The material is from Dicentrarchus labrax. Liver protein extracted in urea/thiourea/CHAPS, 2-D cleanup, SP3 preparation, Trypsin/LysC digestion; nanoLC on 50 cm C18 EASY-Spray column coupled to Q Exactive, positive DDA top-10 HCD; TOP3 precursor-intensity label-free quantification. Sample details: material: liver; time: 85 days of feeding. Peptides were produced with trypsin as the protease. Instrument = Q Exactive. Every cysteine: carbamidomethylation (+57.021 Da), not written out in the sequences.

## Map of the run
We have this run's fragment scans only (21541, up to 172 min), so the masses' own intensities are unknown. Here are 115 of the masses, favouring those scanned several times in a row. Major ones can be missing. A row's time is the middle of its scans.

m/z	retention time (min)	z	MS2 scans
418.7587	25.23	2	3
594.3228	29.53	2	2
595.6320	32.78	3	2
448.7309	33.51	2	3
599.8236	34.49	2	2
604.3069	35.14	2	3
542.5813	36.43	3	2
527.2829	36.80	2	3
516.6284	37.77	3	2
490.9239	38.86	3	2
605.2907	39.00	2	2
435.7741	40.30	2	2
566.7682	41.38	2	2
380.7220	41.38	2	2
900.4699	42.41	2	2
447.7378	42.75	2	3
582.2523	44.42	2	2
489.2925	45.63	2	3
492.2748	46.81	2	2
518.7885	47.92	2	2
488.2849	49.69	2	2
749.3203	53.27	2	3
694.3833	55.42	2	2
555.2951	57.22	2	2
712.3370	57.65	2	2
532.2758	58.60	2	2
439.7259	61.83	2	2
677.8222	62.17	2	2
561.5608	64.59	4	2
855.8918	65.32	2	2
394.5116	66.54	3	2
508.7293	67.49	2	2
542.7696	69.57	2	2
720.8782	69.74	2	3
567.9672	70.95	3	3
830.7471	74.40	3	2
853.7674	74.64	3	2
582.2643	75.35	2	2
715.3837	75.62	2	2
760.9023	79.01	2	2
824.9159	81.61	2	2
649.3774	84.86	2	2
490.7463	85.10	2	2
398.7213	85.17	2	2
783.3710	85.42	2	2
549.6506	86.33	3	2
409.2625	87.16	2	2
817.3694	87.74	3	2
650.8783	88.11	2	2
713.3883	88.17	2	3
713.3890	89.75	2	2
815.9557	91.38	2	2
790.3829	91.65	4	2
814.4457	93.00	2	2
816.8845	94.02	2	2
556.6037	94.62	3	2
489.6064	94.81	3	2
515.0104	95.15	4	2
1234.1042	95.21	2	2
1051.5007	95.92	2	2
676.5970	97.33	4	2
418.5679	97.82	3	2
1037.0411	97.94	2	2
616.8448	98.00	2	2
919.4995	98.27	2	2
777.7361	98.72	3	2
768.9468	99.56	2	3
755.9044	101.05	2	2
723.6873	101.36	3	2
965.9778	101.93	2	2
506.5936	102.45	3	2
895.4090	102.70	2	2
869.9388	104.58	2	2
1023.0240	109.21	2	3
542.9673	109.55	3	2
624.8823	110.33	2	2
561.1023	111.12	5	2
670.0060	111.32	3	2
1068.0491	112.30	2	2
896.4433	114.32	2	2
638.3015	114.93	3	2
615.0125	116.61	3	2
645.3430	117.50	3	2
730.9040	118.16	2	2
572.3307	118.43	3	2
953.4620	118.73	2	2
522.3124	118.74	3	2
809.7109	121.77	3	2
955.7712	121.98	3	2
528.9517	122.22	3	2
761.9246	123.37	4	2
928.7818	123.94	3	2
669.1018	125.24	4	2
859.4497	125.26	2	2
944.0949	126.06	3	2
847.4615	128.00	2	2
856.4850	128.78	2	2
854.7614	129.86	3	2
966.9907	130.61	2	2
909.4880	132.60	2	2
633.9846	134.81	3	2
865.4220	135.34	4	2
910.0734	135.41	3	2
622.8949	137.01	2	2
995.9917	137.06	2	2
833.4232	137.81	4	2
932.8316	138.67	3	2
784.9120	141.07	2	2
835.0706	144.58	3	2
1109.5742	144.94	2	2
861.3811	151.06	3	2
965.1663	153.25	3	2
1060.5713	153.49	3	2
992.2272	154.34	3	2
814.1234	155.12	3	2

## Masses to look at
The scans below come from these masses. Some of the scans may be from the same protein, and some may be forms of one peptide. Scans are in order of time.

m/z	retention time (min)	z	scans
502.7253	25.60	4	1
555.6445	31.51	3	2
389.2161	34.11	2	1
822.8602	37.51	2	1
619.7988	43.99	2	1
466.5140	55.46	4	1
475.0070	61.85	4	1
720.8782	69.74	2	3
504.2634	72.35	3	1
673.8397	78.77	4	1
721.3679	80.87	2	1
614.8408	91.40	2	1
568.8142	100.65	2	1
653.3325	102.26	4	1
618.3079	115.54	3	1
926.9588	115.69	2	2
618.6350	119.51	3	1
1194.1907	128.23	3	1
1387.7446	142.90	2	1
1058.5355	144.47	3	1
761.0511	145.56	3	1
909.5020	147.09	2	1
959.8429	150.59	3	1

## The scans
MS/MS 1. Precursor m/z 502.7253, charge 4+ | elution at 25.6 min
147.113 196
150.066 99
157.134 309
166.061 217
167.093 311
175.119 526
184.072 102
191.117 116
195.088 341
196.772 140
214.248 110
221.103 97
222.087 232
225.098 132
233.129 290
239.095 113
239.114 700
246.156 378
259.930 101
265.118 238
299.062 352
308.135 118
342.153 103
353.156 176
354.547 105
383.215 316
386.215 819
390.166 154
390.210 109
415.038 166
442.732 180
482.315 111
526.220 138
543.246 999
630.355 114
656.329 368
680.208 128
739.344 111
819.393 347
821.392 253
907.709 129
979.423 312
Possible peptides:
1. THSGEKPYECYICHAR (very strong, 99%)
Peak assignments: 175.119 y(1); 221.103 b(2)-H2O; 225.098 HS internal; 239.114 b(2); 246.156 y(2); 308.135 b(3)-H2O; 383.215 y(3); 390.166 PYE internal; 526.220 y(4)-NH3; 543.246 y(4); 656.329 y(5); 819.393 y(6); 979.423 y(7)

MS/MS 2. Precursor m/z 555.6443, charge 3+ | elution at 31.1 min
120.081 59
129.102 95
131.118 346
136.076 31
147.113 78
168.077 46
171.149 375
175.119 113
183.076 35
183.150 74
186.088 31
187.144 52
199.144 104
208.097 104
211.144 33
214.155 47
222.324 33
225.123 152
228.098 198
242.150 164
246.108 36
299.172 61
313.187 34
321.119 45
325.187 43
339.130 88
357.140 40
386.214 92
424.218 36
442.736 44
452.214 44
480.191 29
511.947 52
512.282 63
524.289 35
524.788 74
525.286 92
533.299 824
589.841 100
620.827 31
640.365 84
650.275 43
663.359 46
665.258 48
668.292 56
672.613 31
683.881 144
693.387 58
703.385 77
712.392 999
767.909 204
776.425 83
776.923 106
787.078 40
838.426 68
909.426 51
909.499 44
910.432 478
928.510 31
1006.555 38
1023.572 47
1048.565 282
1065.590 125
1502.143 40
Possible peptides:
1. IQGSTIPINQARPNR (very strong, 99%)
Peak assignments: 175.119 y(1); 183.150 IP-CO internal; 186.088 QG internal; 211.144 IP internal; 214.155 a(2); 225.123 b(2)-NH3; 228.098 GST-H2O internal; 242.150 b(2); 246.108 GST internal; 299.172 b(3); 325.187 PIN internal; 386.214 y(3); 524.788 y(9)-NH3(2+); 525.286 y(4)-NH3; 533.299 y(9)(2+); 589.841 y(10)(2+); 640.365 b(12)(2+); 683.881 y(12)(2+); 703.385 y(13)-H2O(2+); 712.392 y(13)(2+); 767.909 y(14)-NH3(2+); 776.425 y(14)(2+); 776.923 y(14)(2+) isotope; 838.426 y(7)-NH3; 1048.565 y(9)-NH3; 1065.590 y(9)

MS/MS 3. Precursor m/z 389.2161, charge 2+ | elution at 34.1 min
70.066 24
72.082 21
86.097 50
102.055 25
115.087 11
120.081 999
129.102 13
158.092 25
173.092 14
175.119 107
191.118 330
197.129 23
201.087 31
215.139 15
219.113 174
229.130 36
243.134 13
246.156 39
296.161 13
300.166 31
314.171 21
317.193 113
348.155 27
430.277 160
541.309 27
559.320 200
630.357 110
Possible peptides:
1. FAELAAR (very strong, 99%)
Peak assignments: 86.097 Imm-L/I; 102.055 Imm-E; 120.081 Imm-F; 158.092 y(1)-NH3; 173.092 AE-CO internal; 175.119 y(1); 191.118 a(2); 201.087 AE internal; 215.139 EL-CO internal; 219.113 b(2); 229.130 y(2)-NH3; 243.134 EL internal; 246.156 y(2); 296.161 AEL-H2O internal; 300.166 y(3)-NH3; 314.171 AEL internal; 317.193 y(3); 348.155 b(3); 430.277 y(4); 541.309 y(5)-H2O; 559.320 y(5); 630.357 y(6)

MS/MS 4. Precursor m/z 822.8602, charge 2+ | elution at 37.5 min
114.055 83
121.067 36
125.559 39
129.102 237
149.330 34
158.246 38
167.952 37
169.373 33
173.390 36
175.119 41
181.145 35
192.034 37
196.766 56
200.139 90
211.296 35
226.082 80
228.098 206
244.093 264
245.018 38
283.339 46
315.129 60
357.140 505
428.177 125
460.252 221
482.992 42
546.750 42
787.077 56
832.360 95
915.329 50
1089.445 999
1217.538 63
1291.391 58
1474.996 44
Possible peptides:
1. (+42.01)-ANEAKPCPCDIGDR (very strong, 99%)
Peak assignments: 114.055 b(1); 175.119 y(1); 200.139 AK internal; 226.082 NE-H2O internal; 228.098 b(2); 244.093 NE internal; 315.129 NEA internal; 357.140 b(3); 428.177 b(4); 460.252 y(4); 832.360 y(7); 1089.445 y(9); 1217.538 y(10)

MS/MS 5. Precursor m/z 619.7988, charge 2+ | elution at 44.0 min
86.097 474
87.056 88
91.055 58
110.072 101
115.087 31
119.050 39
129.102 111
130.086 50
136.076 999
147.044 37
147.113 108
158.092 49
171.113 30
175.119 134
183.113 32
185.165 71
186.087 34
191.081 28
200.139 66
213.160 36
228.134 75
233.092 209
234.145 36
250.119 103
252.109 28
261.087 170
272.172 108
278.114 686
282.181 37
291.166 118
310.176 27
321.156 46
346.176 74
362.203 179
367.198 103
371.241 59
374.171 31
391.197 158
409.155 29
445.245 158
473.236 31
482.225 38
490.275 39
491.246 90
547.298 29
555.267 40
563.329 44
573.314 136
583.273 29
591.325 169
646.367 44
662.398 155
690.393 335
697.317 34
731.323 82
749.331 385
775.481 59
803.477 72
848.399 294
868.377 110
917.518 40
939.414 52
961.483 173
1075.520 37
Possible peptides:
1. YNLVEEEAGSK (very strong, 99%)
Peak assignments: 86.097 Imm-L/I; 87.056 Imm-N; 129.102 y(1)-H2O; 130.086 y(1)-NH3; 136.076 Imm-Y; 147.113 y(1); 185.165 LV-CO internal; 200.139 NL-CO internal; 213.160 LV internal; 228.134 NL internal; 234.145 y(2); 250.119 a(2); 261.087 b(2)-NH3; 278.114 b(2); 291.166 y(3); 362.203 y(4); 374.171 b(3)-NH3; 391.197 b(3); 473.236 b(4)-NH3; 491.246 y(5); 731.323 b(6)-NH3; 749.331 y(7); 848.399 y(8); 961.483 y(9); 1075.520 y(10)
Probable second peptide in the scan: RVYATVLNAGNNTDGYK (3+), giving 310.176 y(2); 367.198 y(3); 482.225 y(4); 490.275 b(4); 583.273 y(5); 591.325 b(5); 690.393 b(6); 697.317 y(6); 803.477 b(7); 868.377 y(8); 917.518 b(8); 939.414 y(9)

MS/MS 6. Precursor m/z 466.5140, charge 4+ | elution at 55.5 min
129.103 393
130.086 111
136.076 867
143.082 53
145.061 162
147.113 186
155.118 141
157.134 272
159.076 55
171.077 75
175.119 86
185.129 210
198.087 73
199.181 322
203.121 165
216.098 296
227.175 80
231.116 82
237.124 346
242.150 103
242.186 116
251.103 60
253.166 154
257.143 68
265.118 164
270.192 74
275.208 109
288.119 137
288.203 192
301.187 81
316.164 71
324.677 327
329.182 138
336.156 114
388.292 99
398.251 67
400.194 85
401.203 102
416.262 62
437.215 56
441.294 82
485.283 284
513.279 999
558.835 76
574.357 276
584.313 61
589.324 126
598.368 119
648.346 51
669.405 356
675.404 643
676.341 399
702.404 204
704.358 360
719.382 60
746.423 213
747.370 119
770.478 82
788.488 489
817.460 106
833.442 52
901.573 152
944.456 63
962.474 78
Possible peptides:
1. IRQDYASGALLTGELKK (very strong, 99%)
Peak assignments: 129.103 y(1)-H2O; 130.086 y(1)-NH3; 136.076 Imm-Y; 145.061 SG internal; 147.113 y(1); 157.134 AL-CO internal; 159.076 AS internal; 185.129 AL internal; 198.087 ASG-H2O internal; 199.181 LL-CO internal; 216.098 ASG internal; 227.175 LL internal; 242.150 GAL internal; 242.186 LK internal; 253.166 b(2)-NH3; 257.143 b(4)(2+); 270.192 b(2); 275.208 y(2); 288.119 TGE internal; 329.182 SGAL internal; 388.292 y(3); 398.251 b(3); 400.194 RQD internal; 401.203 LTGE internal; 437.215 b(8)-H2O(2+); 485.283 a(4); 513.279 b(4); 558.835 y(11)(2+); 574.357 y(5); 648.346 a(5); 675.404 y(6); 676.341 b(5); 770.478 y(7)-H2O; 788.488 y(7); 901.573 y(8); 944.456 b(9)-H2O; 962.474 b(9)

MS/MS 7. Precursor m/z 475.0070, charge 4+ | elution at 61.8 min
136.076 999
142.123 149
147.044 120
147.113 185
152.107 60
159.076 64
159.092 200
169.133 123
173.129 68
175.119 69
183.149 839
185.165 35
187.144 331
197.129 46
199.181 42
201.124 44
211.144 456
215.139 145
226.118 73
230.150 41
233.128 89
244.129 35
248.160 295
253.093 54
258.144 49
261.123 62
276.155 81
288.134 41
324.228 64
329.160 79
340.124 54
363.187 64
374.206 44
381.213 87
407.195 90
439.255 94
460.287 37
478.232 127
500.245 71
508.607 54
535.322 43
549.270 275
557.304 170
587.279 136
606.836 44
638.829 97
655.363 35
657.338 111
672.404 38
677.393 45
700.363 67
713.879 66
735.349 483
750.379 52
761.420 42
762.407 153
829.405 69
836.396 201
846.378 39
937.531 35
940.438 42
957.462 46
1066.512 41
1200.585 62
Possible peptides: not identified

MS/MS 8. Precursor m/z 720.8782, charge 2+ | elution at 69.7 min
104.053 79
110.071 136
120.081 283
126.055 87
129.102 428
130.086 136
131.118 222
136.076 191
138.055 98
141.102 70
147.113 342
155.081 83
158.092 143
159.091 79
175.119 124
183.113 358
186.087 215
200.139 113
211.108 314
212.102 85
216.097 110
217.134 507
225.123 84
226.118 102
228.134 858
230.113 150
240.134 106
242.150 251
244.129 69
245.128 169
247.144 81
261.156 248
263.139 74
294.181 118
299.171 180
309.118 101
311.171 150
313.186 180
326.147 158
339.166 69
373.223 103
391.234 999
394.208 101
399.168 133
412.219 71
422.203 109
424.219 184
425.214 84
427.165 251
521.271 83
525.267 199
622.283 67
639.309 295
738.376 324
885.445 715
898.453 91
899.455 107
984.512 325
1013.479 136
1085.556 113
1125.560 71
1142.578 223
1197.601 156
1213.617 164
Possible peptides:
1. LNAGTVFVNTYNK (very strong, 99%)
Peak assignments: 120.081 Imm-F; 129.102 y(1)-H2O; 130.086 y(1)-NH3; 136.076 Imm-Y; 147.113 y(1); 158.092 NA-CO internal; 186.087 NA internal; 200.139 a(2); 211.108 b(2)-NH3; 212.102 AGT-H2O internal; 216.097 NT internal; 228.134 b(2); 230.113 AGT internal; 244.129 y(2)-NH3; 247.144 VF internal; 261.156 y(2); 299.171 b(3); 339.166 b(4)-NH3; 424.219 y(3); 525.267 y(4); 622.283 y(5)-NH3; 639.309 y(5); 738.376 y(6); 885.445 y(7); 899.455 b(9)-NH3; 984.512 y(8); 1085.556 y(9); 1125.560 y(10)-NH3; 1142.578 y(10); 1213.617 y(11)

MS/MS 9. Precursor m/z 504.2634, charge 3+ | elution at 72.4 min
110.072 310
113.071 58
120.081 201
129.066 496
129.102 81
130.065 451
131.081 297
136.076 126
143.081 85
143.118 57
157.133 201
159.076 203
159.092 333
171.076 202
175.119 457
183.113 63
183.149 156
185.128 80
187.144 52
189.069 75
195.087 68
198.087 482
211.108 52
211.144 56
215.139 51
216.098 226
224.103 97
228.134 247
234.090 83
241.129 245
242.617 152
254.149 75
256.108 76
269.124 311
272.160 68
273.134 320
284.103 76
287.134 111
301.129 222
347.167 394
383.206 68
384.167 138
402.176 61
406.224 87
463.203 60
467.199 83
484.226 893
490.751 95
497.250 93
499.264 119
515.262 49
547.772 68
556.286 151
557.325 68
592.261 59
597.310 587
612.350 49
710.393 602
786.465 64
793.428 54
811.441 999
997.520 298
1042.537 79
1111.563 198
Possible peptides:
1. GASAINWTLIHGDR (very strong, 99%)
Peak assignments: 110.072 Imm-H; 129.066 b(2); 131.081 AS-CO internal; 157.133 AI-CO internal; 159.076 AS internal; 159.092 Imm-W; 175.119 y(1); 185.128 AI internal; 187.144 TL-CO internal; 195.087 HG internal; 198.087 b(3)-H2O; 215.139 TL internal; 216.098 b(3); 228.134 IN internal; 242.617 y(4)(2+); 254.149 SAI-H2O internal; 269.124 b(4)-H2O; 272.160 SAI internal; 273.134 NW-CO internal; 287.134 b(4); 301.129 NW internal; 347.167 y(3); 384.167 NWT-H2O internal; 402.176 NWT internal; 406.224 y(7)(2+); 467.199 y(4)-NH3; 484.226 y(4); 490.751 y(8)-NH3(2+); 499.264 y(8)(2+); 515.262 INWT internal; 547.772 y(9)-NH3(2+); 556.286 y(9)(2+); 597.310 y(5); 710.393 y(6); 793.428 y(7)-H2O; 811.441 y(7); 997.520 y(8); 1111.563 y(9)

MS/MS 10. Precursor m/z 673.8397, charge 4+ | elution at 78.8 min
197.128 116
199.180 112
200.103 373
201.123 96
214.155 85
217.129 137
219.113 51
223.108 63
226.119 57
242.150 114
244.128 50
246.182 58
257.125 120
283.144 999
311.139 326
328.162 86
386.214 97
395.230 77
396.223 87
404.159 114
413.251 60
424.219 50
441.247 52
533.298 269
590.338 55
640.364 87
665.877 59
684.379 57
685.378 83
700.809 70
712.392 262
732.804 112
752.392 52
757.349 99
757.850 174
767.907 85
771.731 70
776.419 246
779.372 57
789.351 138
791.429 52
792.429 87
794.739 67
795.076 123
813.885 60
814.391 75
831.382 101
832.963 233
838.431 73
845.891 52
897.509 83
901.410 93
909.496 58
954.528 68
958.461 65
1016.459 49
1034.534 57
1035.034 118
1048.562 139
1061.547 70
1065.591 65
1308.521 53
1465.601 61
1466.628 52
Against scan 2, this peptide measures about 1027.42 Da heavier. Recurring here: that scan's y(3), y(9), y(9)(2+), y(13)(2+) and y(14)(2+).
Possible peptides:
1. YFAGWCDKIQGSTIPINQARPNR (strong, 90%)
Peak assignments: 200.103 QA internal; 214.155 IQ-CO internal; 219.113 FA internal; 242.150 IQ internal; 244.128 DK internal; 283.144 a(2); 311.139 b(2); 386.214 y(3); 404.159 CDK internal; 533.298 y(9)(2+); 640.364 y(11)(2+); 712.392 y(13)(2+); 767.907 y(14)-NH3(2+); 776.419 y(14)(2+); 794.739 y(21)(3+); 795.076 y(21)(3+) isotope; 832.963 y(15)(2+); 838.431 y(7)-NH3; 954.528 y(17)(2+); 1034.534 y(18)(2+); 1035.034 y(18)(2+) isotope; 1048.562 y(9)-NH3; 1065.591 y(9)

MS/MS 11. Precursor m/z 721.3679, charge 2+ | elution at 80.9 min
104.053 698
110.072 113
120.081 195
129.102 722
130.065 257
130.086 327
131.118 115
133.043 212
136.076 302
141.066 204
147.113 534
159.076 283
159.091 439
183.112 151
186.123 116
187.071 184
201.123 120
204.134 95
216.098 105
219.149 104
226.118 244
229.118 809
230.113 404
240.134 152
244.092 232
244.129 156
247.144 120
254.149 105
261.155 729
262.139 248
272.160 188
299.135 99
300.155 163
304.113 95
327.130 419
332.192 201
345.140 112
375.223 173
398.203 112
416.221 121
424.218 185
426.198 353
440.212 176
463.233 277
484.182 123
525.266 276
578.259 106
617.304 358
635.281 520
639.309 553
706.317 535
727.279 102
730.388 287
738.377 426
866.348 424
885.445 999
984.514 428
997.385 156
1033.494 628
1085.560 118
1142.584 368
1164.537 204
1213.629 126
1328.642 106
Compared with scan 8, this peptide measures about 0.98 Da heavier. Recurring here: scan 8's y(4), y(5), y(6), y(7), y(8), y(9), y(10) and y(11). Moved by the same mass: scan 8's b(2) to 229.118, b(3) to 300.155.
Possible peptides:
1. LN(+0.98)AGTVFVNTYNK (very strong, 99%)
Peak assignments: 120.081 Imm-F; 129.102 y(1)-H2O; 130.086 y(1)-NH3; 136.076 Imm-Y; 141.066 GT-H2O internal; 147.113 y(1); 159.076 GT internal; 187.071 N(+0.98)A internal; 201.123 a(2); 216.098 NT internal; 219.149 VF-CO internal; 229.118 b(2); 230.113 AGT internal; 244.092 N(+0.98)AG internal; 244.129 y(2)-NH3; 247.144 VF internal; 261.155 y(2); 272.160 a(3); 300.155 b(3); 345.140 N(+0.98)AGT internal; 424.218 y(3); 440.212 b(5)-H2O; 525.266 y(4); 639.309 y(5); 738.377 y(6); 885.445 y(7); 984.514 y(8); 1085.560 y(9); 1142.584 y(10); 1213.629 y(11); 1328.642 y(12)

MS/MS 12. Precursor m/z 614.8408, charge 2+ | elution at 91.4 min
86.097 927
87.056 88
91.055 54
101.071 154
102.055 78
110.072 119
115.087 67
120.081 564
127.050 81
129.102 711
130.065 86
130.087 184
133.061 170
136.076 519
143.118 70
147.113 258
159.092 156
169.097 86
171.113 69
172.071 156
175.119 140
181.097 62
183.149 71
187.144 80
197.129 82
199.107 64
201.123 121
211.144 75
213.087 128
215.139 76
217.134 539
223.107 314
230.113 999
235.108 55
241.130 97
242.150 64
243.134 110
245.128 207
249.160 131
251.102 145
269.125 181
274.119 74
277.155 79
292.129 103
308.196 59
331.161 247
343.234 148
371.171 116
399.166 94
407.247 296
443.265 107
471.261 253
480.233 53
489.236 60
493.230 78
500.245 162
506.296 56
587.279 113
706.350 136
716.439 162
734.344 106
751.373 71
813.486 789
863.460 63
Possible peptides:
1. GNPFPPLYPVK (strong, 95%)
Peak assignments: 86.097 Imm-L/I; 87.056 Imm-N; 120.081 Imm-F; 129.102 y(1)-H2O; 130.087 y(1)-NH3; 136.076 Imm-Y; 147.113 y(1); 172.071 b(2); 241.130 a(3); 269.125 b(3); 308.196 PPL internal; 343.234 y(3); 399.166 b(4)-NH3; 407.247 y(7)(2+); 471.261 PPLY internal; 506.296 y(4); 706.350 b(7)-NH3; 716.439 y(6); 813.486 y(7)

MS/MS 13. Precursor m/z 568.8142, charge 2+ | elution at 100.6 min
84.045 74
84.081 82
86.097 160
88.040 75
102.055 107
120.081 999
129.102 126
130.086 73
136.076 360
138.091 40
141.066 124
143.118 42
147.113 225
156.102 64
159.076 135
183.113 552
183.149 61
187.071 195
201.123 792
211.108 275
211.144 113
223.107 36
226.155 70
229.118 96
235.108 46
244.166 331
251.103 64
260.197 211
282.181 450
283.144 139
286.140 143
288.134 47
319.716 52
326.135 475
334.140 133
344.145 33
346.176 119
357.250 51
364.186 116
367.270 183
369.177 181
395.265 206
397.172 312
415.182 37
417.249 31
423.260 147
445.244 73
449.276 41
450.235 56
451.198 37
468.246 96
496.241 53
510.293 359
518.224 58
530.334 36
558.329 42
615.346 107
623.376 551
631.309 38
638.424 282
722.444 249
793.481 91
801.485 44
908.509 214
Possible peptides:
1. EVDAVLSYLK (very strong, 99%)
Peak assignments: 84.045 Imm-E-H2O; 84.081 Imm-K-NH3; 86.097 Imm-L/I; 88.040 Imm-D; 102.055 a(1); 129.102 y(1)-H2O; 130.086 y(1)-NH3; 136.076 Imm-Y; 147.113 y(1); 159.076 DA-CO internal; 187.071 DA internal; 201.123 a(2); 211.108 b(2)-H2O; 223.107 SY-CO internal; 229.118 b(2); 251.103 SY internal; 260.197 y(2); 286.140 VDA internal; 326.135 b(3)-H2O; 344.145 b(3); 346.176 LSY-H2O internal; 364.186 LSY internal; 397.172 b(4)-H2O; 415.182 b(4); 423.260 y(3); 496.241 b(5)-H2O; 510.293 y(4); 623.376 y(5); 722.444 y(6); 793.481 y(7); 908.509 y(8)

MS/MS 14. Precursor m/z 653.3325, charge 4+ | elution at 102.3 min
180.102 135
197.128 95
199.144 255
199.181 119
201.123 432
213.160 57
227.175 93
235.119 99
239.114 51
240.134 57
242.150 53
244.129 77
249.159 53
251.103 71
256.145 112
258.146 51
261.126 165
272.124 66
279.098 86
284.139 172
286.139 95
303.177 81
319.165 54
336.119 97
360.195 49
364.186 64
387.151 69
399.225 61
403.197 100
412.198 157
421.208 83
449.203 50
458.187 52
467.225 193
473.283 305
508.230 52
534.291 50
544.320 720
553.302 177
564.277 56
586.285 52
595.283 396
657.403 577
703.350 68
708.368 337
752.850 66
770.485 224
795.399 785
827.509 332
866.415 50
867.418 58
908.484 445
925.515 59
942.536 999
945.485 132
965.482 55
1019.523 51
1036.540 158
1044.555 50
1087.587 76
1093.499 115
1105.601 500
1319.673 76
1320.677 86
Possible peptides:
1. VVN(+0.98)GVDAKPHSWPWQISLQYER (moderate, 75%)
Peak assignments: 199.144 b(2); 272.124 VN(+0.98)G internal; 286.139 VDA internal; 387.151 N(+0.98)GVD internal; 412.198 PWQ internal; 467.225 y(3); 508.230 PHSW internal; 595.283 y(4); 708.368 y(5); 795.399 y(6); 908.484 y(7); 1019.523 y(8)-NH3; 1036.540 y(8); 1319.673 y(10); 1320.677 y(10) isotope

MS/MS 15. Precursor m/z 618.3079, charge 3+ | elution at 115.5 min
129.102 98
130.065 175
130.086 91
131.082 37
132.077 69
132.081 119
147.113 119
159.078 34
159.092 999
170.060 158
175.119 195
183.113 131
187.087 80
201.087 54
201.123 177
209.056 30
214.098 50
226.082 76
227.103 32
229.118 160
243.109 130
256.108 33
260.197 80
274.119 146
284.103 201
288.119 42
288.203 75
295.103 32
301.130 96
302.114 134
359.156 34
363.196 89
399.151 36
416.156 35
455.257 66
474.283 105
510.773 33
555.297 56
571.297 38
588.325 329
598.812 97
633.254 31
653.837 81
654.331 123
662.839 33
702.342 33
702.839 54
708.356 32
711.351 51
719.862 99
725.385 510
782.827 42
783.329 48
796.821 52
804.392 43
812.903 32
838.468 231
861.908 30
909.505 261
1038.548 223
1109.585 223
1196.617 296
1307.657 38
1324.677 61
Possible peptides:
1. IDWNQSAEALHNWIR (very strong, 99%)
Peak assignments: 131.082 SA-CO internal; 159.078 SA internal; 159.092 Imm-W; 175.119 y(1); 201.087 AE internal; 201.123 a(2); 229.118 b(2); 243.109 NQ internal; 274.119 DW-CO internal; 288.119 SAE internal; 288.203 y(2); 301.130 WN internal; 302.114 DW internal; 359.156 SAEA internal; 363.196 y(5)(2+); 416.156 DWN internal; 455.257 y(7)(2+); 474.283 y(3); 510.773 y(8)-H2O(2+); 555.297 y(9)(2+); 571.297 y(4)-NH3; 588.325 y(4); 598.812 y(10)(2+); 653.837 y(11)-H2O(2+); 654.331 y(11)-NH3(2+); 662.839 y(11)(2+); 708.356 y(5)-NH3; 711.351 y(12)-NH3(2+); 719.862 y(12)(2+); 725.385 y(5); 804.392 y(13)-NH3(2+); 812.903 y(13)(2+); 838.468 y(6); 861.908 y(14)-NH3(2+); 909.505 y(7); 1038.548 y(8); 1109.585 y(9); 1196.617 y(10); 1307.657 y(11)-NH3; 1324.677 y(11)

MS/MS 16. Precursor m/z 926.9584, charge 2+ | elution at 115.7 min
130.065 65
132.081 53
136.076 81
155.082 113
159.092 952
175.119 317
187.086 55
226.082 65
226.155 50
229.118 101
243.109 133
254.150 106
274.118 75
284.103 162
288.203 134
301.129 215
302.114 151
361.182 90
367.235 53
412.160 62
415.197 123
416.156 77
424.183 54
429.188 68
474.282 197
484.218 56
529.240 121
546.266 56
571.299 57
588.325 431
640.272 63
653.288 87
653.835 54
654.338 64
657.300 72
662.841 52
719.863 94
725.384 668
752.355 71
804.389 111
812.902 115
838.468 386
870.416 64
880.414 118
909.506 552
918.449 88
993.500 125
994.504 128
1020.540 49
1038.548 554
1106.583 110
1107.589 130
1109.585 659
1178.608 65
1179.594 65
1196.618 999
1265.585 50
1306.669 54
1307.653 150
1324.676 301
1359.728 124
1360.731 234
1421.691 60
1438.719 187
The same neutral mass as scan 15, in a different charge state and at about the same time. The peaks in common include that scan's y(7), y(8), y(9), y(10), y(11), y(11)(2+), y(12)(2+) and y(13)(2+).
Possible peptides:
1. IDWNQSAEALHNWIR (very strong, 99%)
Peak assignments: 159.092 Imm-W; 175.119 y(1); 229.118 b(2); 243.109 NQ internal; 274.118 DW-CO internal; 288.203 y(2); 301.129 WN internal; 302.114 DW internal; 415.197 b(3); 416.156 DWN internal; 429.188 WNQ internal; 474.282 y(3); 529.240 b(4); 571.299 y(4)-NH3; 588.325 y(4); 640.272 b(5)-NH3; 653.835 y(11)-H2O(2+); 654.338 y(11)-H2O(2+) isotope; 657.300 b(5); 662.841 y(11)(2+); 719.863 y(12)(2+); 725.384 y(5); 804.389 y(13)-NH3(2+); 812.902 y(13)(2+); 838.468 y(6); 870.416 y(14)(2+); 909.506 y(7); 918.449 parent-NH3(2+); 1020.540 y(8)-H2O; 1038.548 y(8); 1109.585 y(9); 1178.608 y(10)-H2O; 1179.594 y(10)-NH3; 1196.618 y(10); 1265.585 b(11); 1306.669 y(11)-H2O; 1307.653 y(11)-NH3; 1324.676 y(11); 1421.691 y(12)-NH3; 1438.719 y(12)

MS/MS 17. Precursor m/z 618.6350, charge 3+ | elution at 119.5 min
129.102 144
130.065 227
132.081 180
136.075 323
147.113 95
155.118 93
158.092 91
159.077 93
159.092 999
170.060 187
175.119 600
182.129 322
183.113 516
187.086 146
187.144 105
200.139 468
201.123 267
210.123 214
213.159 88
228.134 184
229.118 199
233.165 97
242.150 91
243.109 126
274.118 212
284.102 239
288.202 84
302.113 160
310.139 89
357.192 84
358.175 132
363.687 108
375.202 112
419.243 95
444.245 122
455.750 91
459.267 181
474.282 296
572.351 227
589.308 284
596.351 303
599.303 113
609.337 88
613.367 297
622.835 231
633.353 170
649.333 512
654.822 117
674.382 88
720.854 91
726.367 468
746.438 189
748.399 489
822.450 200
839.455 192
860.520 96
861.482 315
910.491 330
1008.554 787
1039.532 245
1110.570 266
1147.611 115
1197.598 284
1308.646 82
Relative to scan 16, the neutral mass is about 0.98 Da heavier. Shared peaks include that scan's b(2), y(1), y(2) and y(3). Moved by the same mass: that scan's y(4) to 589.308, y(5) to 726.367, y(6) to 839.455, y(7) to 910.491, y(8) to 1039.532.
Possible peptides:
1. IDWNQSAEALHN(+0.98)WIR (very strong, 99%)
Peak assignments: 158.092 y(1)-NH3; 159.092 Imm-W; 175.119 y(1); 201.123 a(2); 229.118 b(2); 288.202 y(2); 363.687 y(5)(2+); 455.750 y(7)(2+); 474.282 y(3); 589.308 y(4); 599.303 y(10)(2+); 654.822 y(11)-NH3(2+); 726.367 y(5); 839.455 y(6); 910.491 y(7); 1039.532 y(8); 1110.570 y(9); 1197.598 y(10); 1308.646 y(11)-NH3

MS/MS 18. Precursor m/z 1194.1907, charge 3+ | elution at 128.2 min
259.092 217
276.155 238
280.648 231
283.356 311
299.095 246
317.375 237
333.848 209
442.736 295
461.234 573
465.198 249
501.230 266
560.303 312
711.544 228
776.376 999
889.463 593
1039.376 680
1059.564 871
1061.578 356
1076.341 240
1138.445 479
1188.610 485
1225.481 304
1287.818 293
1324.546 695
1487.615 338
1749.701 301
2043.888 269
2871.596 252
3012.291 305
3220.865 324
Possible peptides:
1. YGEGDRDMDVSVYDFEEEQQEGLLSEVNAEK (strong, 90%)
Peak assignments: 259.092 EE internal; 276.155 y(2); 461.234 y(4); 465.198 SVYD internal; 560.303 y(5); 776.376 y(7); 889.463 y(8); 1039.376 b(9); 1059.564 y(10); 1138.445 b(10); 1188.610 y(11); 1225.481 b(11); 1324.546 b(12); 1487.615 b(13); 1749.701 b(15)

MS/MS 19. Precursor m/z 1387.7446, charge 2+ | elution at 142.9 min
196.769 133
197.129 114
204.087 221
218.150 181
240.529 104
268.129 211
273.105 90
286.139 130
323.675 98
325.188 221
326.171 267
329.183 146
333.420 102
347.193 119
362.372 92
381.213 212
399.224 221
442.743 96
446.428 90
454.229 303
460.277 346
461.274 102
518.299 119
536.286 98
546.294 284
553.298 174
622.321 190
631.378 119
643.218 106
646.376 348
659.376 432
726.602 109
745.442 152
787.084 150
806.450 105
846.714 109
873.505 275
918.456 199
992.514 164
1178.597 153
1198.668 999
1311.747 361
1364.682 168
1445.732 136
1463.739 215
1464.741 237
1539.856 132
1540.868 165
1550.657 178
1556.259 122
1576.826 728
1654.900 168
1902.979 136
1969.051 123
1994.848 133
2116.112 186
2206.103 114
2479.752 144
Possible peptides:
1. SPTLFIFGEKDEVIPLDQVSVLEAK (very strong, 99%)
Peak assignments: 218.150 y(2); 268.129 b(3)-H2O; 286.139 b(3); 326.171 PLD internal; 329.183 y(3)-H2O; 347.193 y(3); 381.213 b(4)-H2O; 399.224 b(4); 454.229 PLDQ internal; 460.277 y(4); 518.299 a(5); 546.294 b(5); 553.298 PLDQV internal; 631.378 a(6); 646.376 y(6); 659.376 b(6); 745.442 y(7); 806.450 b(7); 873.505 y(8); 992.514 b(9); 1198.668 y(11); 1311.747 y(12); 1364.682 b(12); 1445.732 b(13)-H2O; 1463.739 b(13); 1464.741 b(13) isotope; 1539.856 y(14); 1540.868 y(14) isotope; 1576.826 b(14); 1654.900 y(15); 1969.051 y(18); 2116.112 y(19)

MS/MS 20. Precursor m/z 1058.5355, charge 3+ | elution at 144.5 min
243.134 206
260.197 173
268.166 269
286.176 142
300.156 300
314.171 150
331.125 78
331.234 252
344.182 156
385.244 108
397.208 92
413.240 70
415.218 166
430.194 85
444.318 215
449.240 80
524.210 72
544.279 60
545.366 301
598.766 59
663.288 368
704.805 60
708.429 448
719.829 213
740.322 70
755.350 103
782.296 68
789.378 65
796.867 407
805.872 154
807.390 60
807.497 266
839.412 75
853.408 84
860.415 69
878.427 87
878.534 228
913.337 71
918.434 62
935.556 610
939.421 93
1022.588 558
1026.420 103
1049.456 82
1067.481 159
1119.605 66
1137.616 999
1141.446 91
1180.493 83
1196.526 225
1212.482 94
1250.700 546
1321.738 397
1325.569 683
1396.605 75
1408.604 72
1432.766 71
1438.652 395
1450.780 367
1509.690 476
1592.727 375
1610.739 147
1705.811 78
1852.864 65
Possible peptides:
1. LADLMEEHQEELATIEAIDSGAVYTLALK (very strong, 99%)
Peak assignments: 243.134 EL internal; 260.197 y(2); 268.166 LAT-H2O internal; 286.176 LAT internal; 300.156 b(3); 314.171 ELA internal; 331.125 DSGA internal; 331.234 y(3); 344.182 TIE internal; 385.244 a(4); 413.240 b(4); 415.218 ELAT internal; 444.318 y(4); 449.240 YTLA internal; 524.210 EEHQ internal; 544.279 b(5); 545.366 y(5); 598.766 b(10)(2+); 663.288 b(11)(2+); 708.429 y(6); 719.829 b(12)(2+); 755.350 b(13)(2+); 796.867 b(14)-H2O(2+); 805.872 b(14)(2+); 807.497 y(7); 853.408 b(15)-H2O(2+); 878.534 y(8); 935.556 y(9); 939.421 b(8); 1022.588 y(10); 1067.481 b(9); 1119.605 y(11)-H2O; 1137.616 y(11); 1196.526 b(10); 1250.700 y(12); 1321.738 y(13); 1325.569 b(11); 1432.766 y(14)-H2O; 1438.652 b(12); 1450.780 y(14); 1509.690 b(13); 1592.727 b(14)-H2O; 1610.739 b(14); 1705.811 b(15)-H2O; 1852.864 b(16)

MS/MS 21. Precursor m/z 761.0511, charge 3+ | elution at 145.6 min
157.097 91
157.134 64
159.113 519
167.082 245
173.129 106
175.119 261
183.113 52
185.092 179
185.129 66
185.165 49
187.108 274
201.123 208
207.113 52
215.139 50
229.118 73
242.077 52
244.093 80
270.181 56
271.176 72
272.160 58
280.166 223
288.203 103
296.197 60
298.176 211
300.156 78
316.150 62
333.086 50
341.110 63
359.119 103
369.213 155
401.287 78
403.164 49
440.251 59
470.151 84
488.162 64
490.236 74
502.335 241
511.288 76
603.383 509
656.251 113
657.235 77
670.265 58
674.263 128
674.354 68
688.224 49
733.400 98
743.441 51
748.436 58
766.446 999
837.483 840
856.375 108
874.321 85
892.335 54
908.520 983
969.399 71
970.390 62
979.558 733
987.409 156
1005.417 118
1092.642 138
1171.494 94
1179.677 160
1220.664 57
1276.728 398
Possible peptides:
1. SVEDNEMSLPSLAAAYTTILR (very strong, 99%)
Peak assignments: 157.097 PS-CO internal; 157.134 LA-CO internal; 159.113 a(2); 167.082 PS-H2O internal; 173.129 SL-CO internal; 175.119 y(1); 183.113 SL-H2O internal; 185.092 PS internal; 185.129 LA internal; 187.108 b(2); 201.123 SL internal; 215.139 TI internal; 229.118 VE internal; 244.093 NE internal; 271.176 y(2)-NH3; 272.160 SLA internal; 280.166 SLP-H2O internal; 288.203 y(2); 298.176 SLP internal; 316.150 b(3); 341.110 EDN-H2O internal; 359.119 EDN internal; 369.213 PSLA internal; 401.287 y(3); 440.251 PSLAA internal; 488.162 EDNE internal; 502.335 y(4); 511.288 PSLAAA internal; 603.383 y(5); 656.251 b(6)-H2O; 657.235 b(6)-NH3; 674.263 b(6); 748.436 y(6)-H2O; 766.446 y(6); 837.483 y(7); 874.321 b(8)-H2O; 892.335 b(8); 908.520 y(8); 979.558 y(9); 987.409 b(9)-H2O; 1005.417 b(9); 1092.642 y(10); 1171.494 b(11)-H2O; 1179.677 y(11); 1276.728 y(12)

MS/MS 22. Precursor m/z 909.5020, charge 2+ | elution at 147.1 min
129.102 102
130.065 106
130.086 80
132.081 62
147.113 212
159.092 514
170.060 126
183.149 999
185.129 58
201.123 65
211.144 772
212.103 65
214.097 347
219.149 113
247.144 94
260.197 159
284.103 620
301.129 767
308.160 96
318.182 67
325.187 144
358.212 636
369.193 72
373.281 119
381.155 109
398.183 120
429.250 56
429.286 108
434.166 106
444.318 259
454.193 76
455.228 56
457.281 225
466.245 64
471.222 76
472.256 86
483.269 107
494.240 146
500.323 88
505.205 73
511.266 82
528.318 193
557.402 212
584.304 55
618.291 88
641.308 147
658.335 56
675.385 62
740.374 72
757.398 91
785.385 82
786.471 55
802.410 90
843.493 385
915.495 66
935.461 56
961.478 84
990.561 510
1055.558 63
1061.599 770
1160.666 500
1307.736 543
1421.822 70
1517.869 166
Possible peptides:
1. WNPIFVAFGNDIALIK (very strong, 99%)
Peak assignments: 129.102 y(1)-H2O; 130.086 y(1)-NH3; 147.113 y(1); 159.092 Imm-W; 183.149 PI-CO internal; 185.129 IA internal; 211.144 PI internal; 212.103 NP internal; 219.149 FV-CO internal; 247.144 FV internal; 260.197 y(2); 284.103 b(2)-NH3; 301.129 b(2); 318.182 FVA internal; 325.187 NPI internal; 358.212 PIF internal; 373.281 y(3); 381.155 b(3)-NH3; 398.183 b(3); 434.166 FGND internal; 444.318 y(4); 457.281 PIFV internal; 472.256 NPIF internal; 483.269 a(4); 494.240 b(4)-NH3; 511.266 b(4); 528.318 PIFVA internal; 557.402 y(5); 641.308 b(5)-NH3; 658.335 b(5); 675.385 PIFVAF internal; 740.374 b(6)-NH3; 757.398 b(6); 786.471 y(7); 843.493 y(8); 990.561 y(9); 1061.599 y(10); 1160.666 y(11); 1307.736 y(12); 1517.869 y(14)

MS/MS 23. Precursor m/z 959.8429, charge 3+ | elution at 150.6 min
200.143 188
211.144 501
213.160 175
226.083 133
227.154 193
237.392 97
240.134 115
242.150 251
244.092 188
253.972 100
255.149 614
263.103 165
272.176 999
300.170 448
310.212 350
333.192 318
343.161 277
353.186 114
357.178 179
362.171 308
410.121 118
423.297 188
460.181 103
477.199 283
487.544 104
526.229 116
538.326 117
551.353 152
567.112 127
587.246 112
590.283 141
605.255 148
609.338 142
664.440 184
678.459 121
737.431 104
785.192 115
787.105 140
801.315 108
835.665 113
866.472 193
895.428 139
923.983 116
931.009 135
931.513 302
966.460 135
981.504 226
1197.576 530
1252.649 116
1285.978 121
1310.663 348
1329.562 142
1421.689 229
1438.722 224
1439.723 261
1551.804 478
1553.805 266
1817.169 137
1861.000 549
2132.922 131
Possible peptides:
1. WLQDVFDIPLVIQLTDDEKYLWK (very strong, 99%)
Peak assignments: 272.176 a(2); 300.170 b(2); 310.212 PLV internal; 333.192 y(2); 343.161 QDV internal; 357.178 LQD internal; 362.171 DVF internal; 423.297 IPLV internal; 477.199 DVFD internal; 526.229 b(4)-NH3; 551.353 PLVIQ internal; 590.283 y(9)-H2O(2+); 609.338 y(4); 664.440 PLVIQL internal; 737.431 y(5); 866.472 y(6); 931.009 y(15)(2+); 981.504 y(7); 1197.576 y(9); 1310.663 y(10); 1421.689 y(11)-NH3; 1438.722 y(11); 1439.723 y(11) isotope; 1551.804 y(12); 1861.000 y(15)

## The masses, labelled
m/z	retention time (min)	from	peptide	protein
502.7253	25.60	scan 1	THSGEKPYECYICHAR	Transcriptional repressor CTCF (A0A8C4F3L4)
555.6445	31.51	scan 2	IQGSTIPINQARPNR	aldh1l1
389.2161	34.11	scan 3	FAELAAR	aldh1l1
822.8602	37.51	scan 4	(+42.01)-ANEAKPCPCDIGDR	Carboxymethylenebutenolidase homolog (A0A8C4I0F4)
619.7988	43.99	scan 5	YNLVEEEAGSK	ela3l
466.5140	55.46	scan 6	IRQDYASGALLTGELKK	wars1
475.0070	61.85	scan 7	unknown	-
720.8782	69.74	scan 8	LNAGTVFVNTYNK	aldh1l1
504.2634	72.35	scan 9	GASAINWTLIHGDR	aldh1l1
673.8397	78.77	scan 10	YFAGWCDKIQGSTIPINQARPNR	aldh1l1
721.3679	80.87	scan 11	LN(+0.98)AGTVFVNTYNK	aldh1l1
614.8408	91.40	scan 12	GNPFPPLYPVK	mrpl17
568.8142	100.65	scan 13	EVDAVLSYLK	Carboxymethylenebutenolidase homolog (A0A8C4I0F4)
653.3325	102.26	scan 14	VVN(+0.98)GVDAKPHSWPWQISLQYER (uncertain)	ela3l, if the peptide is right
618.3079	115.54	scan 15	IDWNQSAEALHNWIR	aldh1l1
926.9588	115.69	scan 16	IDWNQSAEALHNWIR	aldh1l1
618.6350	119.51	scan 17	IDWNQSAEALHN(+0.98)WIR	aldh1l1
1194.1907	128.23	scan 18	YGEGDRDMDVSVYDFEEEQQEGLLSEVNAEK	Transcriptional repressor CTCF (A0A8C4F3L4)
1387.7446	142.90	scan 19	SPTLFIFGEKDEVIPLDQVSVLEAK	Carboxymethylenebutenolidase homolog (A0A8C4I0F4)
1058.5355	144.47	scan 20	LADLMEEHQEELATIEAIDSGAVYTLALK	aldh1l1
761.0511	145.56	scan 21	SVEDNEMSLPSLAAAYTTILR	gch1
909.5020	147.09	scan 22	WNPIFVAFGNDIALIK	ela3l
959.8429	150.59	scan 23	WLQDVFDIPLVIQLTDDEKYLWK	wars1

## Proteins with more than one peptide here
- Scans 1 and 18: 2 peptides of Transcriptional repressor CTCF (A0A8C4F3L4). These scans cover residues 203-233 and 389-404 of its 733 residues.
- Scans 2, 3, 8, 9, 10, 11, 15, 16, 17 and 20: 7 peptides of 10-formyltetrahydrofolate dehydrogenase (aldh1l1, A0A8P4KKV0). These scans cover residues 115-128, 211-225, 491-519, 531-553, 608-614 and 852-864 of its 901 residues.
- Scans 4, 13 and 19: 3 peptides of Carboxymethylenebutenolidase homolog (A0A8C4I0F4). These scans cover residues 2-15, 109-118 and 169-193 of its 299 residues.
- Scans 5 and 22: 2 peptides of Elastase 3 like (ela3l, A0A8C4ECL2). These scans cover residues 88-98 and 111-126 of its 269 residues. Scan 14 may belong here too.
- Scans 6 and 23: 2 peptides of Tryptophan--tRNA ligase, cytoplasmic (wars1, A0A8C4DBT9). These scans cover residues 188-210 and 422-438 of its 476 residues.